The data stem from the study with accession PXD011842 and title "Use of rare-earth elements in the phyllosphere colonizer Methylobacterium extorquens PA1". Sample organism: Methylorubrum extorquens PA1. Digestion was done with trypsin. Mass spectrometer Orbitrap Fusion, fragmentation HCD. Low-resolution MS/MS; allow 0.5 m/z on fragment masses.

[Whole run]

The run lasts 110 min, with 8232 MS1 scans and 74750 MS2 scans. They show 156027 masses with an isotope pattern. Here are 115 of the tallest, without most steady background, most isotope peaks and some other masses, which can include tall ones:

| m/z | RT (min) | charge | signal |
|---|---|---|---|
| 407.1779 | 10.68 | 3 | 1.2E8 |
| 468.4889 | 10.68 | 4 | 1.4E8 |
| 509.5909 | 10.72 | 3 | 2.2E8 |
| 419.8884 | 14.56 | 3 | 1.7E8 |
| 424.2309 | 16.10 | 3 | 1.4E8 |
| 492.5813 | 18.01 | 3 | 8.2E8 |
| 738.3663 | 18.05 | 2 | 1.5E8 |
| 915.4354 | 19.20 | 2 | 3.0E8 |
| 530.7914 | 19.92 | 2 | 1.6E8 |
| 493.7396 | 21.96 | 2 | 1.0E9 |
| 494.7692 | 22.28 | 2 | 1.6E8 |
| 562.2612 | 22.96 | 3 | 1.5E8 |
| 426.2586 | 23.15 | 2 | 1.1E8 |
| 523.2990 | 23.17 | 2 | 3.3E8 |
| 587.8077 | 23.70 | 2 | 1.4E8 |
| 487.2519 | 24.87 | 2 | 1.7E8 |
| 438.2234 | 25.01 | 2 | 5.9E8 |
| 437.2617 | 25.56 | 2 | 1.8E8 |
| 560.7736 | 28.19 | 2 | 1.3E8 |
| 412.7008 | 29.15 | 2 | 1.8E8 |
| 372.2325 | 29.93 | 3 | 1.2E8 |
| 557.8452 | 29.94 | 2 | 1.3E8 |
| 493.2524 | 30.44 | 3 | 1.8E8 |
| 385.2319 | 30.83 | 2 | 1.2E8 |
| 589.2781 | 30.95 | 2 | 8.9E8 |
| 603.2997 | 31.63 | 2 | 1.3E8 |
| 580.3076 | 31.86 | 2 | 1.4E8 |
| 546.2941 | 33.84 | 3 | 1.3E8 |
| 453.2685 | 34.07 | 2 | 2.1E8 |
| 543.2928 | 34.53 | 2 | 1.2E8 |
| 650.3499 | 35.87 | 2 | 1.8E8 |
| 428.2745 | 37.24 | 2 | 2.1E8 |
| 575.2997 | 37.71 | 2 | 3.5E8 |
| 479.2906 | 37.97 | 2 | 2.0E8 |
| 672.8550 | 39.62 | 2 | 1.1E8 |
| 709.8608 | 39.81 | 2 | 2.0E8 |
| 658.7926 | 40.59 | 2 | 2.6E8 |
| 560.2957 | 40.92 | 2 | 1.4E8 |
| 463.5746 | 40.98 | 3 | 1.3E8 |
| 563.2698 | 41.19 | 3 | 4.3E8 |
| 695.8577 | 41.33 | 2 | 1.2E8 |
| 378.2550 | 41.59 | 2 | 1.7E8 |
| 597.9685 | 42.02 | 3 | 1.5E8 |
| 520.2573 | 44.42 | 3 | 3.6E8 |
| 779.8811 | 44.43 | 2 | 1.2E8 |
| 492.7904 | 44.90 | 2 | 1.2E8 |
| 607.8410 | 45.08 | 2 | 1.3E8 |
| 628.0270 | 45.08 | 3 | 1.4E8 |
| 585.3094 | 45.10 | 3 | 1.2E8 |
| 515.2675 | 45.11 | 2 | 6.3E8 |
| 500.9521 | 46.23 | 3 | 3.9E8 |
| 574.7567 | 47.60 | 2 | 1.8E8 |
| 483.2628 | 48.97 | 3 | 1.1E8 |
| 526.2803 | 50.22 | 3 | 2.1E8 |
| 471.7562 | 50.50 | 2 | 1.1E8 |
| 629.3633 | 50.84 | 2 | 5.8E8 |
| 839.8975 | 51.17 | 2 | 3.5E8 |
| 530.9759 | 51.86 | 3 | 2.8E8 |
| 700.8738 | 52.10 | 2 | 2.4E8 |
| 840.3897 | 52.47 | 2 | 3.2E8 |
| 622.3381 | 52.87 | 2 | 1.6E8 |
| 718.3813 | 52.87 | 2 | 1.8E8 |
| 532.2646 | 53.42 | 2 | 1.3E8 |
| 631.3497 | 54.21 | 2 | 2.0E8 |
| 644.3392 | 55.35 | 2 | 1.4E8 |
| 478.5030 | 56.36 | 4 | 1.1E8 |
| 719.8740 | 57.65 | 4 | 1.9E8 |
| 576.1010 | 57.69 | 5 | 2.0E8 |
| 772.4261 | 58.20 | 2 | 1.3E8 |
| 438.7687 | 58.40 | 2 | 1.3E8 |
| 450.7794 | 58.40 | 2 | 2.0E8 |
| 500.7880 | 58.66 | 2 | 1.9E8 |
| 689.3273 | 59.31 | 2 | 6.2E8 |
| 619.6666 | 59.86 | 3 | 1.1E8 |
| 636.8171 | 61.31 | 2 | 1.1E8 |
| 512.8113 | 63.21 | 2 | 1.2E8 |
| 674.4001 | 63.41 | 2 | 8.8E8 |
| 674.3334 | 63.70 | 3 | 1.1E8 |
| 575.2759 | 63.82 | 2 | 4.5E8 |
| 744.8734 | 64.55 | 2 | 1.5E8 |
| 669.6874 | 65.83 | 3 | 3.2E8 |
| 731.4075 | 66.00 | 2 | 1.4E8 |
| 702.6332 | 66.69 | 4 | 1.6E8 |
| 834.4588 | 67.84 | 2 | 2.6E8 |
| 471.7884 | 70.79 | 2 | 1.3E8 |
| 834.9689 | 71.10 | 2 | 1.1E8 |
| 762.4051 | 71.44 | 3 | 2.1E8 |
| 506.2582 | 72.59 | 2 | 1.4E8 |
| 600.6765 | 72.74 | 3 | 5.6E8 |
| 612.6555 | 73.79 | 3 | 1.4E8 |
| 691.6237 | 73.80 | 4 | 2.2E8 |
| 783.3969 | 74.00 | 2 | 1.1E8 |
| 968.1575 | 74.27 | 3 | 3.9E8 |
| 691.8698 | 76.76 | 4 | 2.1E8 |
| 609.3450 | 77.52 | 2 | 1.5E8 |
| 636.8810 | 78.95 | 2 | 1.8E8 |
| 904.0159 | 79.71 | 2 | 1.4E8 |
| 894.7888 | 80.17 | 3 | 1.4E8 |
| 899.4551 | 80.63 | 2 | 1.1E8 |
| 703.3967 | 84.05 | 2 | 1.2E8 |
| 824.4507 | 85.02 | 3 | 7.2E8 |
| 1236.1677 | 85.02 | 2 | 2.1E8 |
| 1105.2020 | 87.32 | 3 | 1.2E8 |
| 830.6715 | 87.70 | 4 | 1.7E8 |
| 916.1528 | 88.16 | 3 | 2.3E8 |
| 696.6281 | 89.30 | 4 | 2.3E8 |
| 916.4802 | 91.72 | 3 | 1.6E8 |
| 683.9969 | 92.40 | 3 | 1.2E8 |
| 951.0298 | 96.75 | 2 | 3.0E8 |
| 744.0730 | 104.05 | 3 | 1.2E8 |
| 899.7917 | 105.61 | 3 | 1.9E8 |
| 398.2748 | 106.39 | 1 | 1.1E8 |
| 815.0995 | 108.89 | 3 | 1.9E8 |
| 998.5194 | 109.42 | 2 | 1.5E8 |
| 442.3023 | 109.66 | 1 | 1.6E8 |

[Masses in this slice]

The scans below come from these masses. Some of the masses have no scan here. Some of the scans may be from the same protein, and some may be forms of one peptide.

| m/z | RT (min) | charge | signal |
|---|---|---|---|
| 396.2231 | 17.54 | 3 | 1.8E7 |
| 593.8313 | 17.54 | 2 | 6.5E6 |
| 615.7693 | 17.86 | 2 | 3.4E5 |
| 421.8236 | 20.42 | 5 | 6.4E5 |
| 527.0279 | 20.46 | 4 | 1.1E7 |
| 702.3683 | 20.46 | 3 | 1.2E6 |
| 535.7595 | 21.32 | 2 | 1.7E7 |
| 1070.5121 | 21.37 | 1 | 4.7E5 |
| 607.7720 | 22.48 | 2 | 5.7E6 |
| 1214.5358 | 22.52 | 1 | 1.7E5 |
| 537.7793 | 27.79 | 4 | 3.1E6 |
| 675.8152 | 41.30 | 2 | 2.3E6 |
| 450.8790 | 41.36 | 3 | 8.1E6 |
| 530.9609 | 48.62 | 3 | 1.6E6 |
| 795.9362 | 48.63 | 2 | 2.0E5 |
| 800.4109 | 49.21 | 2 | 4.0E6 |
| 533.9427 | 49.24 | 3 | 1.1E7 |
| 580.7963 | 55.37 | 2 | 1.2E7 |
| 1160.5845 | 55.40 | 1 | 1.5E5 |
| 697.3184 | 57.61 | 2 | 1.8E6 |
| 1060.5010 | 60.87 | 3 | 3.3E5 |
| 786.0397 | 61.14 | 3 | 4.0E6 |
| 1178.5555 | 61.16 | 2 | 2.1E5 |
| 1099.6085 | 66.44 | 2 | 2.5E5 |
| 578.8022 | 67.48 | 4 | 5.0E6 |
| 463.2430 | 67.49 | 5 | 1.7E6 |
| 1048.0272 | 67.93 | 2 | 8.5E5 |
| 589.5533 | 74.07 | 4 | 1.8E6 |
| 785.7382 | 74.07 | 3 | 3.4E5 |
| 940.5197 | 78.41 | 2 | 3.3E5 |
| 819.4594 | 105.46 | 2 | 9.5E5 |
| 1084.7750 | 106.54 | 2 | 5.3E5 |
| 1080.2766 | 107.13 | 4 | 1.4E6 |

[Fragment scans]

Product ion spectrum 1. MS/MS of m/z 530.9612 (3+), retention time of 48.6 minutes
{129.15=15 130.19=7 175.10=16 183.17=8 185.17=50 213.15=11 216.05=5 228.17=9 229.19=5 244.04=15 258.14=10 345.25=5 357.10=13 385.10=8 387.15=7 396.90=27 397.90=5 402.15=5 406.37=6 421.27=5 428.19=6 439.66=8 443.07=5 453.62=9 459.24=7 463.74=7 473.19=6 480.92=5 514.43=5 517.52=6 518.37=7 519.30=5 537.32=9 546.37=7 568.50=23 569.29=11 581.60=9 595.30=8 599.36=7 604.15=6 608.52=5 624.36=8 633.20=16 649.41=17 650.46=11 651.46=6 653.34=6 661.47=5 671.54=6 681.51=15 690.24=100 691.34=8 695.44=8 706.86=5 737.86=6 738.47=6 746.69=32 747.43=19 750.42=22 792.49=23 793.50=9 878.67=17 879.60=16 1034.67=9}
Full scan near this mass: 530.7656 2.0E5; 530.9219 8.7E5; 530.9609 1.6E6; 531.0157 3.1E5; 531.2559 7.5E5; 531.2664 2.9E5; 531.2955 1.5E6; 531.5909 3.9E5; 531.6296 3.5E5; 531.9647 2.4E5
Fragment assignments: {"175.10": "y1", "185.17": "a2", "213.15": "b2", "357.10": "b7²⁺", "439.66": "y7²⁺", "568.50": "y10²⁺", "633.20": "y11²⁺", "649.41": "y5", "690.24": "y12²⁺", "695.44": "b7-H2O", "746.69": "y13²⁺", "750.42": "y6", "1034.67": "y9"}
Best hit: VLNETGVKTPMFVR (firm)
From: Catalase (katA, A0A1S1NVM4, Methylorubrum extorquens)

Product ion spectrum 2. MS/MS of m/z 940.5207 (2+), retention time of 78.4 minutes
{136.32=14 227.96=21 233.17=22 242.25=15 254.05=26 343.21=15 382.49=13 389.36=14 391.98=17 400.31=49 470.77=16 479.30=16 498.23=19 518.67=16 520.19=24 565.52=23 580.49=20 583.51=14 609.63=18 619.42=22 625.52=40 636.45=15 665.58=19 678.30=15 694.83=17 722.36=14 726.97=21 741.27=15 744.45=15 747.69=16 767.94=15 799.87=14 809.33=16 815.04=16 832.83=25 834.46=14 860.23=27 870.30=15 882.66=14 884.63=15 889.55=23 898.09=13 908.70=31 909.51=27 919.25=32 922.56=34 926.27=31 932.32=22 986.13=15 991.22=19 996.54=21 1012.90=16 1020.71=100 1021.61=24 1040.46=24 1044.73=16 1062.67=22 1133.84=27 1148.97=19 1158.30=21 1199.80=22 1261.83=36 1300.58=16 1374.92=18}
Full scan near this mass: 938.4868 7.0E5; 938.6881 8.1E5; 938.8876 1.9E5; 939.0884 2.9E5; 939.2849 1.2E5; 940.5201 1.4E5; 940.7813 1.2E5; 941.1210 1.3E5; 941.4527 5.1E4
Fragment assignments: {"136.32": "imm Y", "343.21": "b4", "400.31": "y4", "619.42": "b6", "625.52": "y6", "1020.71": "y10", "1021.61": "y10 13C", "1133.84": "y11", "1261.83": "y12", "1374.92": "y13"}
Best hit: VGAN[Deamidated]YLQLPINAPQPGVK (fair)
From: Catalase (katA, A0A1S1NVM4, Methylorubrum extorquens), if the peptide is right

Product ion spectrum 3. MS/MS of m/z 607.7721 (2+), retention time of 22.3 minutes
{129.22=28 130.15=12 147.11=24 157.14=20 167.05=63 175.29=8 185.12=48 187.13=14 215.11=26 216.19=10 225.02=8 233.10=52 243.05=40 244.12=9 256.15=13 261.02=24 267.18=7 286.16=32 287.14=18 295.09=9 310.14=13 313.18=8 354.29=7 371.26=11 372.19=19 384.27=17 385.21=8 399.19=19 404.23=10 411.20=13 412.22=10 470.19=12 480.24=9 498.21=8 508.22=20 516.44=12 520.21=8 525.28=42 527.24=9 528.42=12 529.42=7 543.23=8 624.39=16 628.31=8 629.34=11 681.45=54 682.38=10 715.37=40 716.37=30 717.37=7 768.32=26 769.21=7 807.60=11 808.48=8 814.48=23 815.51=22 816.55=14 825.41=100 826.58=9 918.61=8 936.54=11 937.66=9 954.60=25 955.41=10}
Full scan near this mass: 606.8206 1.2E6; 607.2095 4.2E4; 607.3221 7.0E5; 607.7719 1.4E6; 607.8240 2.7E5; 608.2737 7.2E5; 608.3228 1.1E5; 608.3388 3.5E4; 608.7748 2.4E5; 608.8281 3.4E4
Fragment assignments: {"147.11": "y1", "233.10": "a2", "243.05": "b2-H2O", "261.02": "b2", "310.14": "y2", "372.19": "b3-H2O", "411.20": "y3", "508.22": "y4-NH3", "525.28": "y4", "543.23": "y10²⁺", "624.39": "y5", "681.45": "y6", "682.38": "y6 13C", "768.32": "y7", "769.21": "y7 13C", "825.41": "y8", "826.58": "y8 13C", "954.60": "y9", "955.41": "y9 13C"}
Best hit: EMEGSGVNTYK (firm)
From: Catalase (katA, A0A1S1NVM4, Methylorubrum extorquens)

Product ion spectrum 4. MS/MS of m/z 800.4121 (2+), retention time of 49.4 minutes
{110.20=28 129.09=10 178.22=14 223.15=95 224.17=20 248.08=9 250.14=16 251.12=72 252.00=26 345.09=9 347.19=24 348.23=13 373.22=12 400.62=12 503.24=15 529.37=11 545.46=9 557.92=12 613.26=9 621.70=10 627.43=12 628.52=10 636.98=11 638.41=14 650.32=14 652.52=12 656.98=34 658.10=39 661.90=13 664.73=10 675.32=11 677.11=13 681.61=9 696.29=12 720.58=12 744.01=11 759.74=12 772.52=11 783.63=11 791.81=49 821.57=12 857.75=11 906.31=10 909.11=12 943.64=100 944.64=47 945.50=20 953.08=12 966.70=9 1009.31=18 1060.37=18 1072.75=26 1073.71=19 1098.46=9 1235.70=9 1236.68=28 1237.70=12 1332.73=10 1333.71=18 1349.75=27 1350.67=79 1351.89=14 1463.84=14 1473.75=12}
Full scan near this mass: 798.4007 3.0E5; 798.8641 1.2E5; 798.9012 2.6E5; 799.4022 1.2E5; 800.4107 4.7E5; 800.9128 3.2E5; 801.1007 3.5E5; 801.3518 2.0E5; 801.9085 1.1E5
Fragment assignments: {"223.15": "a2", "251.12": "b2", "345.09": "y3", "347.19": "b3-H2O", "545.46": "y5", "656.98": "b12²⁺ or b5", "658.10": "y6", "675.32": "y12²⁺", "791.81": "p-H2O²⁺", "943.64": "y9", "944.64": "y9 13C", "1072.75": "y10", "1073.71": "y10 13C", "1235.70": "y11", "1332.73": "y12-NH3", "1349.75": "y12"}
Best hit: HINYEPSTLAEGLR (firm)
From: Catalase (katA, A0A1S1NVM4, Methylorubrum extorquens)

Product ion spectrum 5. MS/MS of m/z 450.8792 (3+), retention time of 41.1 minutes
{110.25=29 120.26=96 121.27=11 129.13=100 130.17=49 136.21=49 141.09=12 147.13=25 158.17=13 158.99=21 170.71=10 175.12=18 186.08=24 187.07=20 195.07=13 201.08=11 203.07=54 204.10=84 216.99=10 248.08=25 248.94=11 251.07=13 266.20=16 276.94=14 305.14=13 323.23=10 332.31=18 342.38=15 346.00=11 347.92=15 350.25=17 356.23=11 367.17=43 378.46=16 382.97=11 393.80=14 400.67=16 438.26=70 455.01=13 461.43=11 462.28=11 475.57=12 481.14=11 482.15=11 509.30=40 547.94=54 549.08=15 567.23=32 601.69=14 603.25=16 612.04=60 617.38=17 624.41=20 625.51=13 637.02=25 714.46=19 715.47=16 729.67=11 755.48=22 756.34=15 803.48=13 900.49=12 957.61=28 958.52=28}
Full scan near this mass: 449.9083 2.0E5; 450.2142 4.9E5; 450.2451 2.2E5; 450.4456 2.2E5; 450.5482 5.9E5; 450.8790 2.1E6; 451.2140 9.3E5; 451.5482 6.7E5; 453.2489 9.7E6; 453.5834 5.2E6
Fragment assignments: {"120.26": "imm F", "129.13": "b2 or y1-H2O", "136.21": "imm Y", "147.13": "y1", "158.17": "a3", "158.99": "imm W", "186.08": "b3", "204.10": "y2", "367.17": "y3", "438.26": "y4", "547.94": "y9²⁺", "567.23": "y5", "612.04": "y11²⁺", "714.46": "y6", "900.49": "y7"}
Best hit: GAGAHGWFEAYGK (firm)
From: Catalase (katA, A0A1S1NVM4, Methylorubrum extorquens)

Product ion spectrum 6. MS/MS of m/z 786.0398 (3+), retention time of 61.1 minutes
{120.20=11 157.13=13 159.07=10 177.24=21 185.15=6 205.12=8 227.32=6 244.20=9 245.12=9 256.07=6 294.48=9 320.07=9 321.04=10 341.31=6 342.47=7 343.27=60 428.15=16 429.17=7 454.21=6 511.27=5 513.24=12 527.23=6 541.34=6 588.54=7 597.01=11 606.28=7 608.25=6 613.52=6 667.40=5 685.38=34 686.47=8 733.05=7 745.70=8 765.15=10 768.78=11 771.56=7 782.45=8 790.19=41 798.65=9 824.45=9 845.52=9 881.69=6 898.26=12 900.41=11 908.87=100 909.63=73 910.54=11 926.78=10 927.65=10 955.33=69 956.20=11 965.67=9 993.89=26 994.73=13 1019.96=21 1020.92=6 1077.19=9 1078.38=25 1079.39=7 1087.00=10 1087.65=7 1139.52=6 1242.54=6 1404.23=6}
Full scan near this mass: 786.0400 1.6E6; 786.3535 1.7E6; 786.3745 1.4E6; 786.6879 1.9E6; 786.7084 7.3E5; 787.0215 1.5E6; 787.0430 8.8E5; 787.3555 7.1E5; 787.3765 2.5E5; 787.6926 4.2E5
Fragment assignments: {"157.13": "a2", "159.07": "imm W", "185.15": "b2", "341.31": "y6²⁺", "343.27": "a3", "428.15": "b4", "513.24": "a5", "541.34": "b5", "608.25": "y11²⁺", "685.38": "y12²⁺", "824.45": "y14²⁺", "908.87": "y16²⁺", "993.89": "y18²⁺", "1087.00": "y19²⁺"}
Best hit: SPWGIPANYREMEGSGVNTYK (good)
From: Catalase (katA, A0A1S1NVM4, Methylorubrum extorquens)

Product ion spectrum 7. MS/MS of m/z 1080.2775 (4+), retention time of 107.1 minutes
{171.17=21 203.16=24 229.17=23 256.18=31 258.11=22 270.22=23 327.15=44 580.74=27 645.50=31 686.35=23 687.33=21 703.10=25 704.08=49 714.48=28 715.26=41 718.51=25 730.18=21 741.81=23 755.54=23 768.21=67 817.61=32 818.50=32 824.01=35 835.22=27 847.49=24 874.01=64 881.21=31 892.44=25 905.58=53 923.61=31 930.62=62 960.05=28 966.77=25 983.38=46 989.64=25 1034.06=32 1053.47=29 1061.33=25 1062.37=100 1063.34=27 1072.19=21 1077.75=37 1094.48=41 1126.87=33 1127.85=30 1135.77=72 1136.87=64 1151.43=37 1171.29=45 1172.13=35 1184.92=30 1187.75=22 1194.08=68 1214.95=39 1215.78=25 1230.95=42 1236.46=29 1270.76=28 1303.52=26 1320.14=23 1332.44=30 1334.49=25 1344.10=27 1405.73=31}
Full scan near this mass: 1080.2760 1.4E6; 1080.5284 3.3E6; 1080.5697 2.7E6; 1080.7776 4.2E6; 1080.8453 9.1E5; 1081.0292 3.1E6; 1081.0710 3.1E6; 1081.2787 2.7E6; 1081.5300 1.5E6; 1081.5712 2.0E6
Fragment assignments: {"203.16": "a2", "686.35": "a6", "714.48": "b6", "768.21": "b13²⁺", "817.61": "b14²⁺", "847.49": "y7", "989.64": "b17²⁺ or y28-H2O³⁺", "1062.37": "y20²⁺", "1135.77": "y21²⁺", "1171.29": "y22²⁺", "1187.75": "b10", "1214.95": "y23²⁺", "1405.73": "b12"}
Best hit: MVLDRVPDNFFAEVEQSAFGTGVLVDGIDFSDDKMLQGR (good)
From: Catalase (katA, A0A1S1NVM4, Methylorubrum extorquens)

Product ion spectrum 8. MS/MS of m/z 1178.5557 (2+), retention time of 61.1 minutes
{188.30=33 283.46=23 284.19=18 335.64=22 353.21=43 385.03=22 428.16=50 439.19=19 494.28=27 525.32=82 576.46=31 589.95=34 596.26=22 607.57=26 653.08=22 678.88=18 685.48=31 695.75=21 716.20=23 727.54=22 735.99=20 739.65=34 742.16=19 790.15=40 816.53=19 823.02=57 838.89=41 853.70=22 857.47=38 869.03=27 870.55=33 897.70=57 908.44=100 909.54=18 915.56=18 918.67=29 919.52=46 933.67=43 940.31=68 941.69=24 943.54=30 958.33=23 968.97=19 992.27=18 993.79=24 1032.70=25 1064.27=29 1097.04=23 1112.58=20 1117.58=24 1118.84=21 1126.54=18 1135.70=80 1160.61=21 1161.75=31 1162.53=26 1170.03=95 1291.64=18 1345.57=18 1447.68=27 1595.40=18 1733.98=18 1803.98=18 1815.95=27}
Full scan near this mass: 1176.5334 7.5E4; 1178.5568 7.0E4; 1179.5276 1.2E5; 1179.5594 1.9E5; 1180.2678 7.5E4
The same neutral mass as scan 6, in a different charge state and at about the same time. Recurring here: scan 6's b4, y16²⁺ and y18²⁺.
Fragment assignments: {"353.21": "b3-H2O", "428.16": "b4", "525.32": "y4", "908.44": "y16²⁺", "958.33": "a9", "993.79": "y18²⁺", "1815.95": "y16"}
Best hit: SPWGIPANYREMEGSGVNTYK (good)
From: Catalase (katA, A0A1S1NVM4, Methylorubrum extorquens)

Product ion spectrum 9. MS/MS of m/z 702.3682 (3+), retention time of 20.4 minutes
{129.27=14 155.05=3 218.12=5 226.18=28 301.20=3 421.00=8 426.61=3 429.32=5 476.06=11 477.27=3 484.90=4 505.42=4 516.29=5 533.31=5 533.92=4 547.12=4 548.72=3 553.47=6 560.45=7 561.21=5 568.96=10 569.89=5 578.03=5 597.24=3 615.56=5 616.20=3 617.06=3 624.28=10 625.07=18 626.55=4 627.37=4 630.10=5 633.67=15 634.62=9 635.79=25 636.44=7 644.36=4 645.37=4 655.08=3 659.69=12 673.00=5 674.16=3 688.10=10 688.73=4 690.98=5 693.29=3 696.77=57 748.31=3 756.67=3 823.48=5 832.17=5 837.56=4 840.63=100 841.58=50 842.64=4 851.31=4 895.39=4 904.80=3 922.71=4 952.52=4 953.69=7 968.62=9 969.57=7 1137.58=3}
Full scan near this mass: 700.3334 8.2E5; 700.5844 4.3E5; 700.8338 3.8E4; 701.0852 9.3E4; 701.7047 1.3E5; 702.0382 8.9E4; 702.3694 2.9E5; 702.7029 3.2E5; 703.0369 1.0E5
Fragment assignments: {"484.90": "y9²⁺", "516.29": "y5", "553.47": "y10²⁺", "624.28": "b11-H2O²⁺", "633.67": "b11²⁺", "635.79": "y17³⁺", "644.36": "y6", "659.69": "y18³⁺", "696.77": "p-H2O³⁺", "756.67": "y13²⁺", "823.48": "y8-NH3", "837.56": "b8", "840.63": "y15²⁺ or y8", "968.62": "y9", "969.57": "y9 13C", "1137.58": "b10"}
Best hit: EAPKPAKDYHQPVQGNLGR (firm)
From: Catalase (katA, A0A1S1NVM4, Methylorubrum extorquens)

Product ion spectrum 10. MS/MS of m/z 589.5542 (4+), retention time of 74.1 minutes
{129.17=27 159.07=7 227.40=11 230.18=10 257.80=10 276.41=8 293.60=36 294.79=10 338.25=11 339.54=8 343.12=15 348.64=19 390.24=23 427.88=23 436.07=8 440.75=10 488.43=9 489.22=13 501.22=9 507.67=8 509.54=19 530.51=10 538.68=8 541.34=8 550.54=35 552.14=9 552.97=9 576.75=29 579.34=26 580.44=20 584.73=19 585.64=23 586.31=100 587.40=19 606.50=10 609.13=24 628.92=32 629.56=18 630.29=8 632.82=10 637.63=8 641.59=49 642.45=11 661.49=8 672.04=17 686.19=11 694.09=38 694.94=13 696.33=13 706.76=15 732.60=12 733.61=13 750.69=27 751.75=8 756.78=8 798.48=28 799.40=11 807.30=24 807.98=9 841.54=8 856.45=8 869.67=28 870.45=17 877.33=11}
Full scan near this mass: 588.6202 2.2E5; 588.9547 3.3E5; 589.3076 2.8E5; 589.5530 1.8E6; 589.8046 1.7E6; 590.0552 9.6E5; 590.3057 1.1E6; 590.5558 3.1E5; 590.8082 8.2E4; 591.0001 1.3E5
Fragment assignments: {"159.07": "b1", "230.18": "b2", "293.60": "y5²⁺", "343.12": "b3", "390.24": "y3", "489.22": "y4", "509.54": "y13³⁺", "586.31": "y5", "587.40": "y5 13C", "606.50": "b10²⁺", "628.92": "y16³⁺", "641.59": "y11²⁺", "798.48": "y7", "799.40": "y7 13C", "869.67": "y15²⁺"}
Best hit: [Carbamyl]-DAIKFPDMIHAFKPDPVTNR (good)
From: Catalase (katA, A0A1S1NVM4, Methylorubrum extorquens)

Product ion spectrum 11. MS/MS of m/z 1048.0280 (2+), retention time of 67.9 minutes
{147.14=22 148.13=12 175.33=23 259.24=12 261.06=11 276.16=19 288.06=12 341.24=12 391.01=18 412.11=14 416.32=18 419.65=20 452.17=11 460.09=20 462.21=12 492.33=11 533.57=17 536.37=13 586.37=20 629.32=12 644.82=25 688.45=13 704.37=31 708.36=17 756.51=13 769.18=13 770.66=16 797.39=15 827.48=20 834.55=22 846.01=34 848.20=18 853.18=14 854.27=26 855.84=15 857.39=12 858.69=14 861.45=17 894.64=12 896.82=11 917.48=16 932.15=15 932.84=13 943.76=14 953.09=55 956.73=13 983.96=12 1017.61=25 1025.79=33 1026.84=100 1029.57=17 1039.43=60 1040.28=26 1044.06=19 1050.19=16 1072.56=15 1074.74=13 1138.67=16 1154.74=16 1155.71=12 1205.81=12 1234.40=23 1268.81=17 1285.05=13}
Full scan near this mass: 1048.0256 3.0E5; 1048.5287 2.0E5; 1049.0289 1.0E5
Fragment assignments: {"147.14": "y1", "276.16": "y2", "536.37": "y4", "586.37": "b5", "827.48": "y6", "1039.43": "p-H2O²⁺", "1154.74": "b11", "1155.71": "b11 13C", "1268.81": "b12"}
Best hit: [Carbamyl]-TVGERGPATLENYQFIEK (fair)
From: Catalase (katA, A0A1S1NVM4, Methylorubrum extorquens), if the peptide is right

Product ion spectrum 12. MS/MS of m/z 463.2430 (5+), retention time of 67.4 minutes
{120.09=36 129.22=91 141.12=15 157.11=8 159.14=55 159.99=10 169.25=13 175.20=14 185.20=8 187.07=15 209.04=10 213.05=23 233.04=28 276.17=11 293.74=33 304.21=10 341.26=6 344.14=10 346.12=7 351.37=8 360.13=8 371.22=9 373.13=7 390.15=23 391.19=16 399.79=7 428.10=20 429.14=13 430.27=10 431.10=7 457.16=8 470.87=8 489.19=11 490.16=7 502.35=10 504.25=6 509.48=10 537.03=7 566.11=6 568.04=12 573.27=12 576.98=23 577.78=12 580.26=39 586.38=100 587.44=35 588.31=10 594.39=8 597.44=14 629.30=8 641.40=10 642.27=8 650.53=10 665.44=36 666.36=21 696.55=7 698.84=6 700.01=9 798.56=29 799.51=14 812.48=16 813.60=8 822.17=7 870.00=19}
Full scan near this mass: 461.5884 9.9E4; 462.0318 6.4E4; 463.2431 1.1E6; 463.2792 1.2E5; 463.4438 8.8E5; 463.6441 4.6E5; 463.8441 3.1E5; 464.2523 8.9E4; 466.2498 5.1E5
Against scan 10, this peptide measures about 43.01 Da lighter. Shared peaks include scan 10's y3, y4, y5, y5²⁺, y7, y11²⁺, y13³⁺ and y16³⁺. Moved by the same mass: that scan's b2 to 187.07.
Fragment assignments: {"120.09": "imm F", "157.11": "y1-H2O", "159.14": "a2", "175.20": "y1", "187.07": "b2", "293.74": "y5²⁺", "351.37": "y6²⁺", "373.13": "y3-NH3", "390.15": "y3", "399.79": "y7²⁺", "428.10": "b4 or y11³⁺", "489.19": "y4", "509.48": "y13³⁺", "573.27": "y10²⁺", "580.26": "y15³⁺", "586.38": "y5", "587.44": "y5 13C", "629.30": "y16³⁺", "641.40": "y11²⁺", "798.56": "y7", "799.51": "y7 13C"}
Best hit: DAIKFPDMIHAFKPDPVTNR (firm)
From: Catalase (katA, A0A1S1NVM4, Methylorubrum extorquens)

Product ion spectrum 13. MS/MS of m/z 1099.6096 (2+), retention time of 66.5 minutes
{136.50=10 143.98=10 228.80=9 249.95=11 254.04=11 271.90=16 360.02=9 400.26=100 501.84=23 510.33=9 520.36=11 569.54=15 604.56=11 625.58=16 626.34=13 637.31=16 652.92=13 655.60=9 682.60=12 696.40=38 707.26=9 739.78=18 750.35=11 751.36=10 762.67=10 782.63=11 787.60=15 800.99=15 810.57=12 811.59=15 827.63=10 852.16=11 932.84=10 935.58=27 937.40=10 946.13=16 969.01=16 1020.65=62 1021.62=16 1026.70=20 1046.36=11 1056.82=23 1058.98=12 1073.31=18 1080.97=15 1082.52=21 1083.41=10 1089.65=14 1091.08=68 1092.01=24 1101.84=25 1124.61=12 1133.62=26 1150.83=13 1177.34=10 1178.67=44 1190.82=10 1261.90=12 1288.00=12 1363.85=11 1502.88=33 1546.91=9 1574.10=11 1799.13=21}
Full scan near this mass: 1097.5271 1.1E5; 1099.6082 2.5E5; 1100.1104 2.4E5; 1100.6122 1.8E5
Fragment assignments: {"400.26": "y4", "510.33": "y5-H2O", "696.40": "y7", "787.60": "b14²⁺", "810.57": "y8", "937.40": "b8", "1020.65": "y10", "1021.62": "y10 13C", "1026.70": "b19²⁺", "1091.08": "p-H2O²⁺", "1133.62": "y11", "1178.67": "b10", "1261.90": "y12", "1502.88": "b13", "1799.13": "b16"}
Best hit: YRVGANYLQLPINAPQPGVK (good)
From: Catalase (katA, A0A1S1NVM4, Methylorubrum extorquens)

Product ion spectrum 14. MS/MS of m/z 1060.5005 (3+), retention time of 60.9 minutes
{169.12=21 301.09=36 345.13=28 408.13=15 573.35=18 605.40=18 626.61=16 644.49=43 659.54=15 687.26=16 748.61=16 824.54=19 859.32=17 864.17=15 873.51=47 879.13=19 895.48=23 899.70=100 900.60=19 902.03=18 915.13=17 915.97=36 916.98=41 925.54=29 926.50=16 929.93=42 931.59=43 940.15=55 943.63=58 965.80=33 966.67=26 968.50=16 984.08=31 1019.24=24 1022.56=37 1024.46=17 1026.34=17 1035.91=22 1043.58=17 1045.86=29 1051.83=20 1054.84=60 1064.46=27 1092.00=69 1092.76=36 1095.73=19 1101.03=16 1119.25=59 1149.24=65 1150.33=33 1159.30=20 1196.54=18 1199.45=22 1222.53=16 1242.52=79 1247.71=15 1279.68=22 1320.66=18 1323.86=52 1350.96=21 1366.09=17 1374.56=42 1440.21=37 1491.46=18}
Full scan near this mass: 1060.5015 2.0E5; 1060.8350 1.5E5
Fragment assignments: {"301.09": "b3", "345.13": "y3", "573.35": "b16³⁺", "859.32": "b16²⁺", "879.13": "y15²⁺", "916.98": "y25³⁺", "925.54": "y9-H2O", "926.50": "y9-H2O 13C", "943.63": "y9", "1022.56": "y28³⁺", "1092.00": "y20²⁺", "1119.25": "b20²⁺", "1199.45": "y22²⁺", "1242.52": "y23²⁺", "1350.96": "y12", "1374.56": "y25²⁺", "1440.21": "y26²⁺"}
Best hit: DGQMTYSVDGTGPNRHIN[Deamidated]YEPSTLAEGLR (tentative); or DGQMTYSVDGTGPN[Deamidated]RHINYEPSTLAEGLR (speculative)
The site of the modification is ambiguous.
From: Catalase (katA, A0A1S1NVM4, Methylorubrum extorquens), if the peptide is right

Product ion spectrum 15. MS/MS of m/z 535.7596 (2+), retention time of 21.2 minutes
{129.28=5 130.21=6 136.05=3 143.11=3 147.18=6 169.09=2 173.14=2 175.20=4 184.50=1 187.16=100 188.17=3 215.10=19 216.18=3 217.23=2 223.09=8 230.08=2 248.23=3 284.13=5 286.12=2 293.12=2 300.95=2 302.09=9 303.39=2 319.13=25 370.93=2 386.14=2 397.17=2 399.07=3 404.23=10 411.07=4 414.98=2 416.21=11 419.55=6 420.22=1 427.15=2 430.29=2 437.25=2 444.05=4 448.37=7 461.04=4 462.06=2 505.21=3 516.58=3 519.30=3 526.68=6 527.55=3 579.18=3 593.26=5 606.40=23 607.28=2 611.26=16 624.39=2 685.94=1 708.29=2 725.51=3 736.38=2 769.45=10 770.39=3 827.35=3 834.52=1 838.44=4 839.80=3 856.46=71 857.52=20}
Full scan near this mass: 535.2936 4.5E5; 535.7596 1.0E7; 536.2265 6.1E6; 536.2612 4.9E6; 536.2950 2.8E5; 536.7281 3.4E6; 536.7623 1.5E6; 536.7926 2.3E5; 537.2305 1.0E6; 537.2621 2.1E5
Fragment assignments: {"136.05": "imm Y", "175.20": "y1", "187.16": "a2", "215.10": "b2", "284.13": "b3-H2O", "302.09": "b3", "404.23": "y3", "519.30": "y4", "606.40": "y5", "607.28": "y5 13C", "769.45": "y6", "770.39": "y6 13C", "838.44": "y7-H2O", "856.46": "y7", "857.52": "y7 13C"}
Best hit: TLSYSDTQR (firm)
From: Catalase (katA, A0A1S1NVM4, Methylorubrum extorquens)

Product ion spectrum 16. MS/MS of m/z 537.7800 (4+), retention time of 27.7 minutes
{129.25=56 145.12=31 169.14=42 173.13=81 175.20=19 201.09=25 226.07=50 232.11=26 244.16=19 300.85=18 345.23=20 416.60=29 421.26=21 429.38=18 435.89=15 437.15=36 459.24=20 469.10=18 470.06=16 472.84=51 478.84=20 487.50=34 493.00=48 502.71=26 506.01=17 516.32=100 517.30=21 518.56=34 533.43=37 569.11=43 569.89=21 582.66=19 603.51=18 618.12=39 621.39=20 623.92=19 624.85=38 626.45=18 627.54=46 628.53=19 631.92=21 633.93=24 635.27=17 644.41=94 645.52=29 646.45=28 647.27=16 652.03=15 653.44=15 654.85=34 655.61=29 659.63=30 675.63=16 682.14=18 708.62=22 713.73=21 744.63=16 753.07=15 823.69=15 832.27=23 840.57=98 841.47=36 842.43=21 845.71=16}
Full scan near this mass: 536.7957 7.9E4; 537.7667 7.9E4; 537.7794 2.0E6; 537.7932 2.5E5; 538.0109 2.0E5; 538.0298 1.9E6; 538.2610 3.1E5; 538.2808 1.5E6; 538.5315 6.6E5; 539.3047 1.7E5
Fragment assignments: no assignments
Best hit: no confident match

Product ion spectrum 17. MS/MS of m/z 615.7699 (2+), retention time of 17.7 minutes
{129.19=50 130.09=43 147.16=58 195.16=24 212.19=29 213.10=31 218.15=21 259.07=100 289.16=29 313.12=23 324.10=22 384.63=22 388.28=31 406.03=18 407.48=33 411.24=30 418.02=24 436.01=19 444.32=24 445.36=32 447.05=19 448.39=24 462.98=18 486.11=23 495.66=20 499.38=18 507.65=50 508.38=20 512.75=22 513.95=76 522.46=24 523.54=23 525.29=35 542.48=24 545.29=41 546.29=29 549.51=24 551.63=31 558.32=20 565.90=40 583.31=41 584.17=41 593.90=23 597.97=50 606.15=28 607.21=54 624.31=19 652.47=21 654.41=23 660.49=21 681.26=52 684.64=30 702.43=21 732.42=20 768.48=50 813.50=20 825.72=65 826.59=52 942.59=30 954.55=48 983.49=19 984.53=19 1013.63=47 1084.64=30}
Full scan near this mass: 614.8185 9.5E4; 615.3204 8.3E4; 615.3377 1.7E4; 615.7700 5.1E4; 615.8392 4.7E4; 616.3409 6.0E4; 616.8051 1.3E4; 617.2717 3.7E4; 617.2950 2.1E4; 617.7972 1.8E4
Against scan 3, this peptide measures about 16.00 Da heavier. The peaks in common include scan 3's y1, y3, y4, y5, y6, y7 and y9. Shifted by that mass, divided by the ion's charge: that scan's y10²⁺ to 551.63.
Fragment assignments: {"129.19": "y1-H2O", "147.16": "y1", "259.07": "b2-H2O", "411.24": "y3", "508.38": "y4-NH3", "525.29": "y4", "551.63": "y10²⁺", "624.31": "y5", "681.26": "y6", "768.48": "y7", "954.55": "y9"}
Best hit: EM[Oxidation]EGSGVNTYK (firm)
From: Catalase (katA, A0A1S1NVM4, Methylorubrum extorquens)

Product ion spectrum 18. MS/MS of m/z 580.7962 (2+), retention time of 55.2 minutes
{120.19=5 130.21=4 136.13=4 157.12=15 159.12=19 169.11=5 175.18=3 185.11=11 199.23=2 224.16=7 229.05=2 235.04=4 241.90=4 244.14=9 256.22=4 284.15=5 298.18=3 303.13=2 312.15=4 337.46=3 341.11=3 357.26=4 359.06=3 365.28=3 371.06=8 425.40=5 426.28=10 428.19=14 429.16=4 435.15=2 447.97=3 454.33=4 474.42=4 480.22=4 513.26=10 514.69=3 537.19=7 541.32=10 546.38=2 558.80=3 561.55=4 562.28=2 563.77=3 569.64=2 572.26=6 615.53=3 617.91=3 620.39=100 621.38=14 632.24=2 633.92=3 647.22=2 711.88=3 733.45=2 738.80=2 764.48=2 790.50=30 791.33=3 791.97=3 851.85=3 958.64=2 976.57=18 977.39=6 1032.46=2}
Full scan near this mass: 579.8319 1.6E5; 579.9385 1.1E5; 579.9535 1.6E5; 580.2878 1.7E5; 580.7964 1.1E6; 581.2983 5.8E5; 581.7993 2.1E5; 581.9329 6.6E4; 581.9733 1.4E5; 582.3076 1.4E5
Relative to scan 6, the neutral mass is about 1195.52 Da lighter. Shared peaks include scan 6's b2, b4 and b5.
Fragment assignments: {"136.13": "imm Y", "157.12": "a2 or y1-H2O", "159.12": "imm W", "175.18": "y1", "185.11": "b2", "428.19": "b4", "429.16": "b4 13C", "513.26": "a5", "541.32": "b5", "620.39": "y5", "621.38": "y5 13C", "733.45": "y6", "790.50": "y7", "791.33": "y7 13C", "976.57": "y8", "977.39": "y8 13C"}
Best hit: SPWGIPANYR (firm)
From: Catalase (katA, A0A1S1NVM4, Methylorubrum extorquens)

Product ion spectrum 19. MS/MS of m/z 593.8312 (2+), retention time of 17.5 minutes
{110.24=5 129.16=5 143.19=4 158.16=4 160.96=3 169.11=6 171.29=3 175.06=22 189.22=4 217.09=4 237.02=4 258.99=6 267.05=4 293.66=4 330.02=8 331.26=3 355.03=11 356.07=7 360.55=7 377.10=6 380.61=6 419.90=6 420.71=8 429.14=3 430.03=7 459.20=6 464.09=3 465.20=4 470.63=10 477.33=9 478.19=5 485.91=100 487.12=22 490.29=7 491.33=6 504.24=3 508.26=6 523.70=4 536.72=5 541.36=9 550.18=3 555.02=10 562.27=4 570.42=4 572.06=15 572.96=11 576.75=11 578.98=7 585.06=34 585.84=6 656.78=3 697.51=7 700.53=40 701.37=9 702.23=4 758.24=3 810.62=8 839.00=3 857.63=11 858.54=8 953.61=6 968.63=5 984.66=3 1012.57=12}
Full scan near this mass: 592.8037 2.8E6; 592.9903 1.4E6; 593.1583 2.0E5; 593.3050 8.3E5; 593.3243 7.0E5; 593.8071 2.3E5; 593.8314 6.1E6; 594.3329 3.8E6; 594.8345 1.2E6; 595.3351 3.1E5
Fragment assignments: {"158.16": "y1-NH3", "175.06": "y1", "189.22": "a2", "217.09": "b2", "377.10": "y3", "459.20": "a4", "485.91": "y8²⁺", "490.29": "y4", "541.36": "y9-H2O²⁺", "585.06": "p-H2O²⁺", "697.51": "b6", "700.53": "y6", "701.37": "y6 13C", "810.62": "b7", "953.61": "y8-NH3", "1012.57": "b9"}
Best hit: SENRPILTTR (firm)
From: Catalase (katA, A0A1S1NVM4, Methylorubrum extorquens)

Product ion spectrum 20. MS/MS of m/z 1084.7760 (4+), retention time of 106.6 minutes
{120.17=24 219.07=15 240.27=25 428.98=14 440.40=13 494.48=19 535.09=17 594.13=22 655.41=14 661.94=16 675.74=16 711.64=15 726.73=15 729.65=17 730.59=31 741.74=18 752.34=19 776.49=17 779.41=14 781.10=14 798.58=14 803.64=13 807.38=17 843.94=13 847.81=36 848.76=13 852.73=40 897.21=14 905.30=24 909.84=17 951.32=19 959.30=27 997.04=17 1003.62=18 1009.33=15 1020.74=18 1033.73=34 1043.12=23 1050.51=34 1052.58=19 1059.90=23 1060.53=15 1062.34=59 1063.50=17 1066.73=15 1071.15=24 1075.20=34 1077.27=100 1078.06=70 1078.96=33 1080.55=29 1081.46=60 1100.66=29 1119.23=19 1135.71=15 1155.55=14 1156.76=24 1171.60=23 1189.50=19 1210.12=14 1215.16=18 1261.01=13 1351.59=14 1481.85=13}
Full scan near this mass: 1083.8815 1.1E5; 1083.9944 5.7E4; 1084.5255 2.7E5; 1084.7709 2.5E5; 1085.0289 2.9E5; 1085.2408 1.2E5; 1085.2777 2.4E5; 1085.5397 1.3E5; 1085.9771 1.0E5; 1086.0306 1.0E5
Fragment assignments: {"120.17": "imm F", "219.07": "a2", "675.74": "b11²⁺", "711.64": "b12²⁺", "730.59": "b6", "852.73": "y24³⁺", "1033.73": "y19²⁺", "1062.34": "y20²⁺", "1135.71": "y21²⁺", "1481.85": "y13"}
Best hit: M[Oxidation]VLDRVPDNFFAEVEQSAFGTGVLVDGIDFSDDKMLQGR at M+2 (tentative)
From: Catalase (katA, A0A1S1NVM4, Methylorubrum extorquens), if the peptide is right

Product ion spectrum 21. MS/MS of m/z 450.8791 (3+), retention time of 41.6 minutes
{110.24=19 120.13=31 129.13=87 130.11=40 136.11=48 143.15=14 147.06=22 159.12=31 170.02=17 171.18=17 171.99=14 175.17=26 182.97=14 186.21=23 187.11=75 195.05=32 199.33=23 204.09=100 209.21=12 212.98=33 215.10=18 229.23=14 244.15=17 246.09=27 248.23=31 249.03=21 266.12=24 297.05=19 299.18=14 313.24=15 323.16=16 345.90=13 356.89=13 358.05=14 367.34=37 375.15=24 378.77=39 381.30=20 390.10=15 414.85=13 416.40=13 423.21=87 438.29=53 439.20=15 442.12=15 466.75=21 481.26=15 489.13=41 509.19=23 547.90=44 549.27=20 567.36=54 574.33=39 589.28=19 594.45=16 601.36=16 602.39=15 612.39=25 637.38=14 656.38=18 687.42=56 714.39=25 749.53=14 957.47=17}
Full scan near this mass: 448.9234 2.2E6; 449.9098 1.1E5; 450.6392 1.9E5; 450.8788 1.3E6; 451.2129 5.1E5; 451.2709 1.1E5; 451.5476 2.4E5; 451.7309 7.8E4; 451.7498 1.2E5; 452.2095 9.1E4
The same precursor as scan 5 and at about the same time. The peaks in common include scan 5's y1, y2, y3, y4, y5, y6 and y9²⁺.
Fragment assignments: {"110.24": "imm H", "120.13": "imm F", "129.13": "b2", "136.11": "imm Y", "147.06": "y1", "159.12": "imm W", "186.21": "b3 or y2-H2O", "204.09": "y2", "358.05": "y6²⁺", "367.34": "y3", "438.29": "y4", "439.20": "y4 13C", "547.90": "y9²⁺", "567.36": "y5", "574.33": "b11²⁺", "637.38": "b7", "714.39": "y6", "957.47": "y8"}
Best hit: GAGAHGWFEAYGK (firm)
From: Catalase (katA, A0A1S1NVM4, Methylorubrum extorquens)

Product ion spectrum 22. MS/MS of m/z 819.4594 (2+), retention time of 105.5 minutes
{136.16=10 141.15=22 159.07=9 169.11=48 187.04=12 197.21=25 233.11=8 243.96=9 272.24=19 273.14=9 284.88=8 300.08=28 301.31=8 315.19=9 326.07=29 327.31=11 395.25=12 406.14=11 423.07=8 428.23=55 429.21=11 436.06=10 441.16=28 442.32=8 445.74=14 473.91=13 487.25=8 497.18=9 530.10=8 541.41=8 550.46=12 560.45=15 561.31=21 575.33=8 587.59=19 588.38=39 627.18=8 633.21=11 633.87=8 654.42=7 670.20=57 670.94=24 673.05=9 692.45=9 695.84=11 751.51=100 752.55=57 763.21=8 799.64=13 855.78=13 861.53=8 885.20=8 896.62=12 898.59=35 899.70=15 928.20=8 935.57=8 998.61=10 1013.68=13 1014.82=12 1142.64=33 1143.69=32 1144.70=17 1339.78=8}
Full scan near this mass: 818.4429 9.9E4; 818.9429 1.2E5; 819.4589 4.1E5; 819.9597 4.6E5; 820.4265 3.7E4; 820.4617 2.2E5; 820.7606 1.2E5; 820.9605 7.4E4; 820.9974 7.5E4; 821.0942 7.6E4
Fragment assignments: {"159.07": "imm W", "272.24": "a2", "300.08": "b2", "428.23": "y4", "429.21": "y4 13C", "541.41": "y5", "654.42": "y6", "670.20": "y12²⁺", "751.51": "y7", "752.55": "y7 13C", "763.21": "y13²⁺", "898.59": "y8", "899.70": "y8 13C", "1013.68": "y9", "1142.64": "y10"}
Best hit: LWPVEDFPLLPVGR (firm)
From: Catalase (katA, A0A1S1NVM4, Methylorubrum extorquens)

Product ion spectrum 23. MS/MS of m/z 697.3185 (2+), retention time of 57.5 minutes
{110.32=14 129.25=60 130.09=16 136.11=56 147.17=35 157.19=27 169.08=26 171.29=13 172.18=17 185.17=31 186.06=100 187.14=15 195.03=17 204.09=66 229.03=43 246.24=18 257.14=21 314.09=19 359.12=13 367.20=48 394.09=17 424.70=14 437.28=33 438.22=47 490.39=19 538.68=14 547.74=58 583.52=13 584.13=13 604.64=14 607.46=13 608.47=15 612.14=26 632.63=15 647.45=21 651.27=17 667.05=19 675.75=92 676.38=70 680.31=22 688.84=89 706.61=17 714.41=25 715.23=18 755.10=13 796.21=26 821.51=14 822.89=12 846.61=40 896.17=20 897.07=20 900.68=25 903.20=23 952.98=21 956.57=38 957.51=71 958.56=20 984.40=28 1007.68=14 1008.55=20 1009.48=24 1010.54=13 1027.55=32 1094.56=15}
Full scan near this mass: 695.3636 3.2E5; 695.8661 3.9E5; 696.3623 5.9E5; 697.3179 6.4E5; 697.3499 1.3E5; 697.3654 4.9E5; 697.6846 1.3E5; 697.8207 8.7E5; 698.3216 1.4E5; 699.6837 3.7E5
Against scan 5, this peptide measures about 43.01 Da heavier. Shared peaks include that scan's y1, y2, y3, y4, y6, y7, y9²⁺ and y11²⁺. Shifted by that mass: that scan's b3 to 229.03.
Fragment assignments: {"110.32": "imm H", "129.25": "y1-H2O", "136.11": "imm Y", "147.17": "y1", "172.18": "b2", "186.06": "y2-H2O", "204.09": "y2", "229.03": "b3", "367.20": "y3", "437.28": "b5", "438.22": "y4", "547.74": "y9²⁺", "583.52": "y10²⁺", "612.14": "y11²⁺", "647.45": "y12²⁺", "680.31": "b7", "714.41": "y6", "900.68": "y7", "956.57": "b9", "957.51": "y8", "958.56": "y8 13C", "1009.48": "b10-H2O", "1010.54": "b10-H2O 13C", "1027.55": "b10", "1094.56": "y9"}
Best hit: [Carbamyl]-GAGAHGWFEAYGK (fair)
From: Catalase (katA, A0A1S1NVM4, Methylorubrum extorquens), if the peptide is right

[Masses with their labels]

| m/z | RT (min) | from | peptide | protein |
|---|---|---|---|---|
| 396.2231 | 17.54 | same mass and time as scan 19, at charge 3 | SENRPILTTR | katA |
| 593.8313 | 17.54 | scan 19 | SENRPILTTR | katA |
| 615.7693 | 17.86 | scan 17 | EM[Oxidation]EGSGVNTYK | katA |
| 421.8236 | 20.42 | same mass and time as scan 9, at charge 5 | EAPKPAKDYHQPVQGNLGR | katA |
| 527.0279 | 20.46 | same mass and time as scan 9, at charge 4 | EAPKPAKDYHQPVQGNLGR | katA |
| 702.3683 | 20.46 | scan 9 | EAPKPAKDYHQPVQGNLGR | katA |
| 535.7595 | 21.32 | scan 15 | TLSYSDTQR | katA |
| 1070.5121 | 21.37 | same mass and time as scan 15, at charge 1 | TLSYSDTQR | katA |
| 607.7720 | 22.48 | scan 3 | EMEGSGVNTYK | katA |
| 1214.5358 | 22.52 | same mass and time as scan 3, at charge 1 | EMEGSGVNTYK | katA |
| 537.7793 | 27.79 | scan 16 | no label | - |
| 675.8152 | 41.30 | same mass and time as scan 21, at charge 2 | GAGAHGWFEAYGK | katA |
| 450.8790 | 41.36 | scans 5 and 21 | GAGAHGWFEAYGK | katA |
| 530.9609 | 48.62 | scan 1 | VLNETGVKTPMFVR | katA |
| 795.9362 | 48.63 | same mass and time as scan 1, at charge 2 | VLNETGVKTPMFVR | katA |
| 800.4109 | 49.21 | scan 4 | HINYEPSTLAEGLR | katA |
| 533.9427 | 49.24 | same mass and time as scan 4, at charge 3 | HINYEPSTLAEGLR | katA |
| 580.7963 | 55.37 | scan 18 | SPWGIPANYR | katA |
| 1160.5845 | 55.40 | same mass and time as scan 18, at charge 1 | SPWGIPANYR | katA |
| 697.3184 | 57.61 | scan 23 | [Carbamyl]-GAGAHGWFEAYGK (uncertain) | katA, if the peptide is right |
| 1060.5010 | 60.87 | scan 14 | DGQMTYSVDGTGPNRHIN[Deamidated]YEPSTLAEGLR (only a guess) | katA, if the peptide is right |
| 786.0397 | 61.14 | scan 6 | SPWGIPANYREMEGSGVNTYK | katA |
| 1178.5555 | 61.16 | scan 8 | SPWGIPANYREMEGSGVNTYK | katA |
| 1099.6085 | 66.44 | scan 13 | YRVGANYLQLPINAPQPGVK | katA |
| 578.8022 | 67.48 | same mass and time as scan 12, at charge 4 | DAIKFPDMIHAFKPDPVTNR | katA |
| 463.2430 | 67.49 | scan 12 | DAIKFPDMIHAFKPDPVTNR | katA |
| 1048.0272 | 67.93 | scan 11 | [Carbamyl]-TVGERGPATLENYQFIEK (uncertain) | katA, if the peptide is right |
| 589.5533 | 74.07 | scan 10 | [Carbamyl]-DAIKFPDMIHAFKPDPVTNR | katA |
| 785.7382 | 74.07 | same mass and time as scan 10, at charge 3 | [Carbamyl]-DAIKFPDMIHAFKPDPVTNR | katA |
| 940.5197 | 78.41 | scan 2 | VGAN[Deamidated]YLQLPINAPQPGVK (uncertain) | katA, if the peptide is right |
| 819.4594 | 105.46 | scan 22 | LWPVEDFPLLPVGR | katA |
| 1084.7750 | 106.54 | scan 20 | M[Oxidation]VLDRVPDNFFAEVEQSAFGTGVLVDGIDFSDDKMLQGR at M+2 (uncertain) | katA, if the peptide is right |
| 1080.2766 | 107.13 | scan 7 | MVLDRVPDNFFAEVEQSAFGTGVLVDGIDFSDDKMLQGR | katA |

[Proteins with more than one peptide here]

- Scans 1, 3, 4, 5, 6, 7, 8, 9, 10, 12, 13, 15, 17, 18, 19, 21 and 22: 13 peptides of Catalase (katA, A0A1S1NVM4, Methylorubrum extorquens). These scans cover residues 2-11, 59-71, 85-98, 143-162, 187-207, 288-369 and 391-423 of its 530 residues. Scans 2, 11, 14, 20 and 23 may belong here too.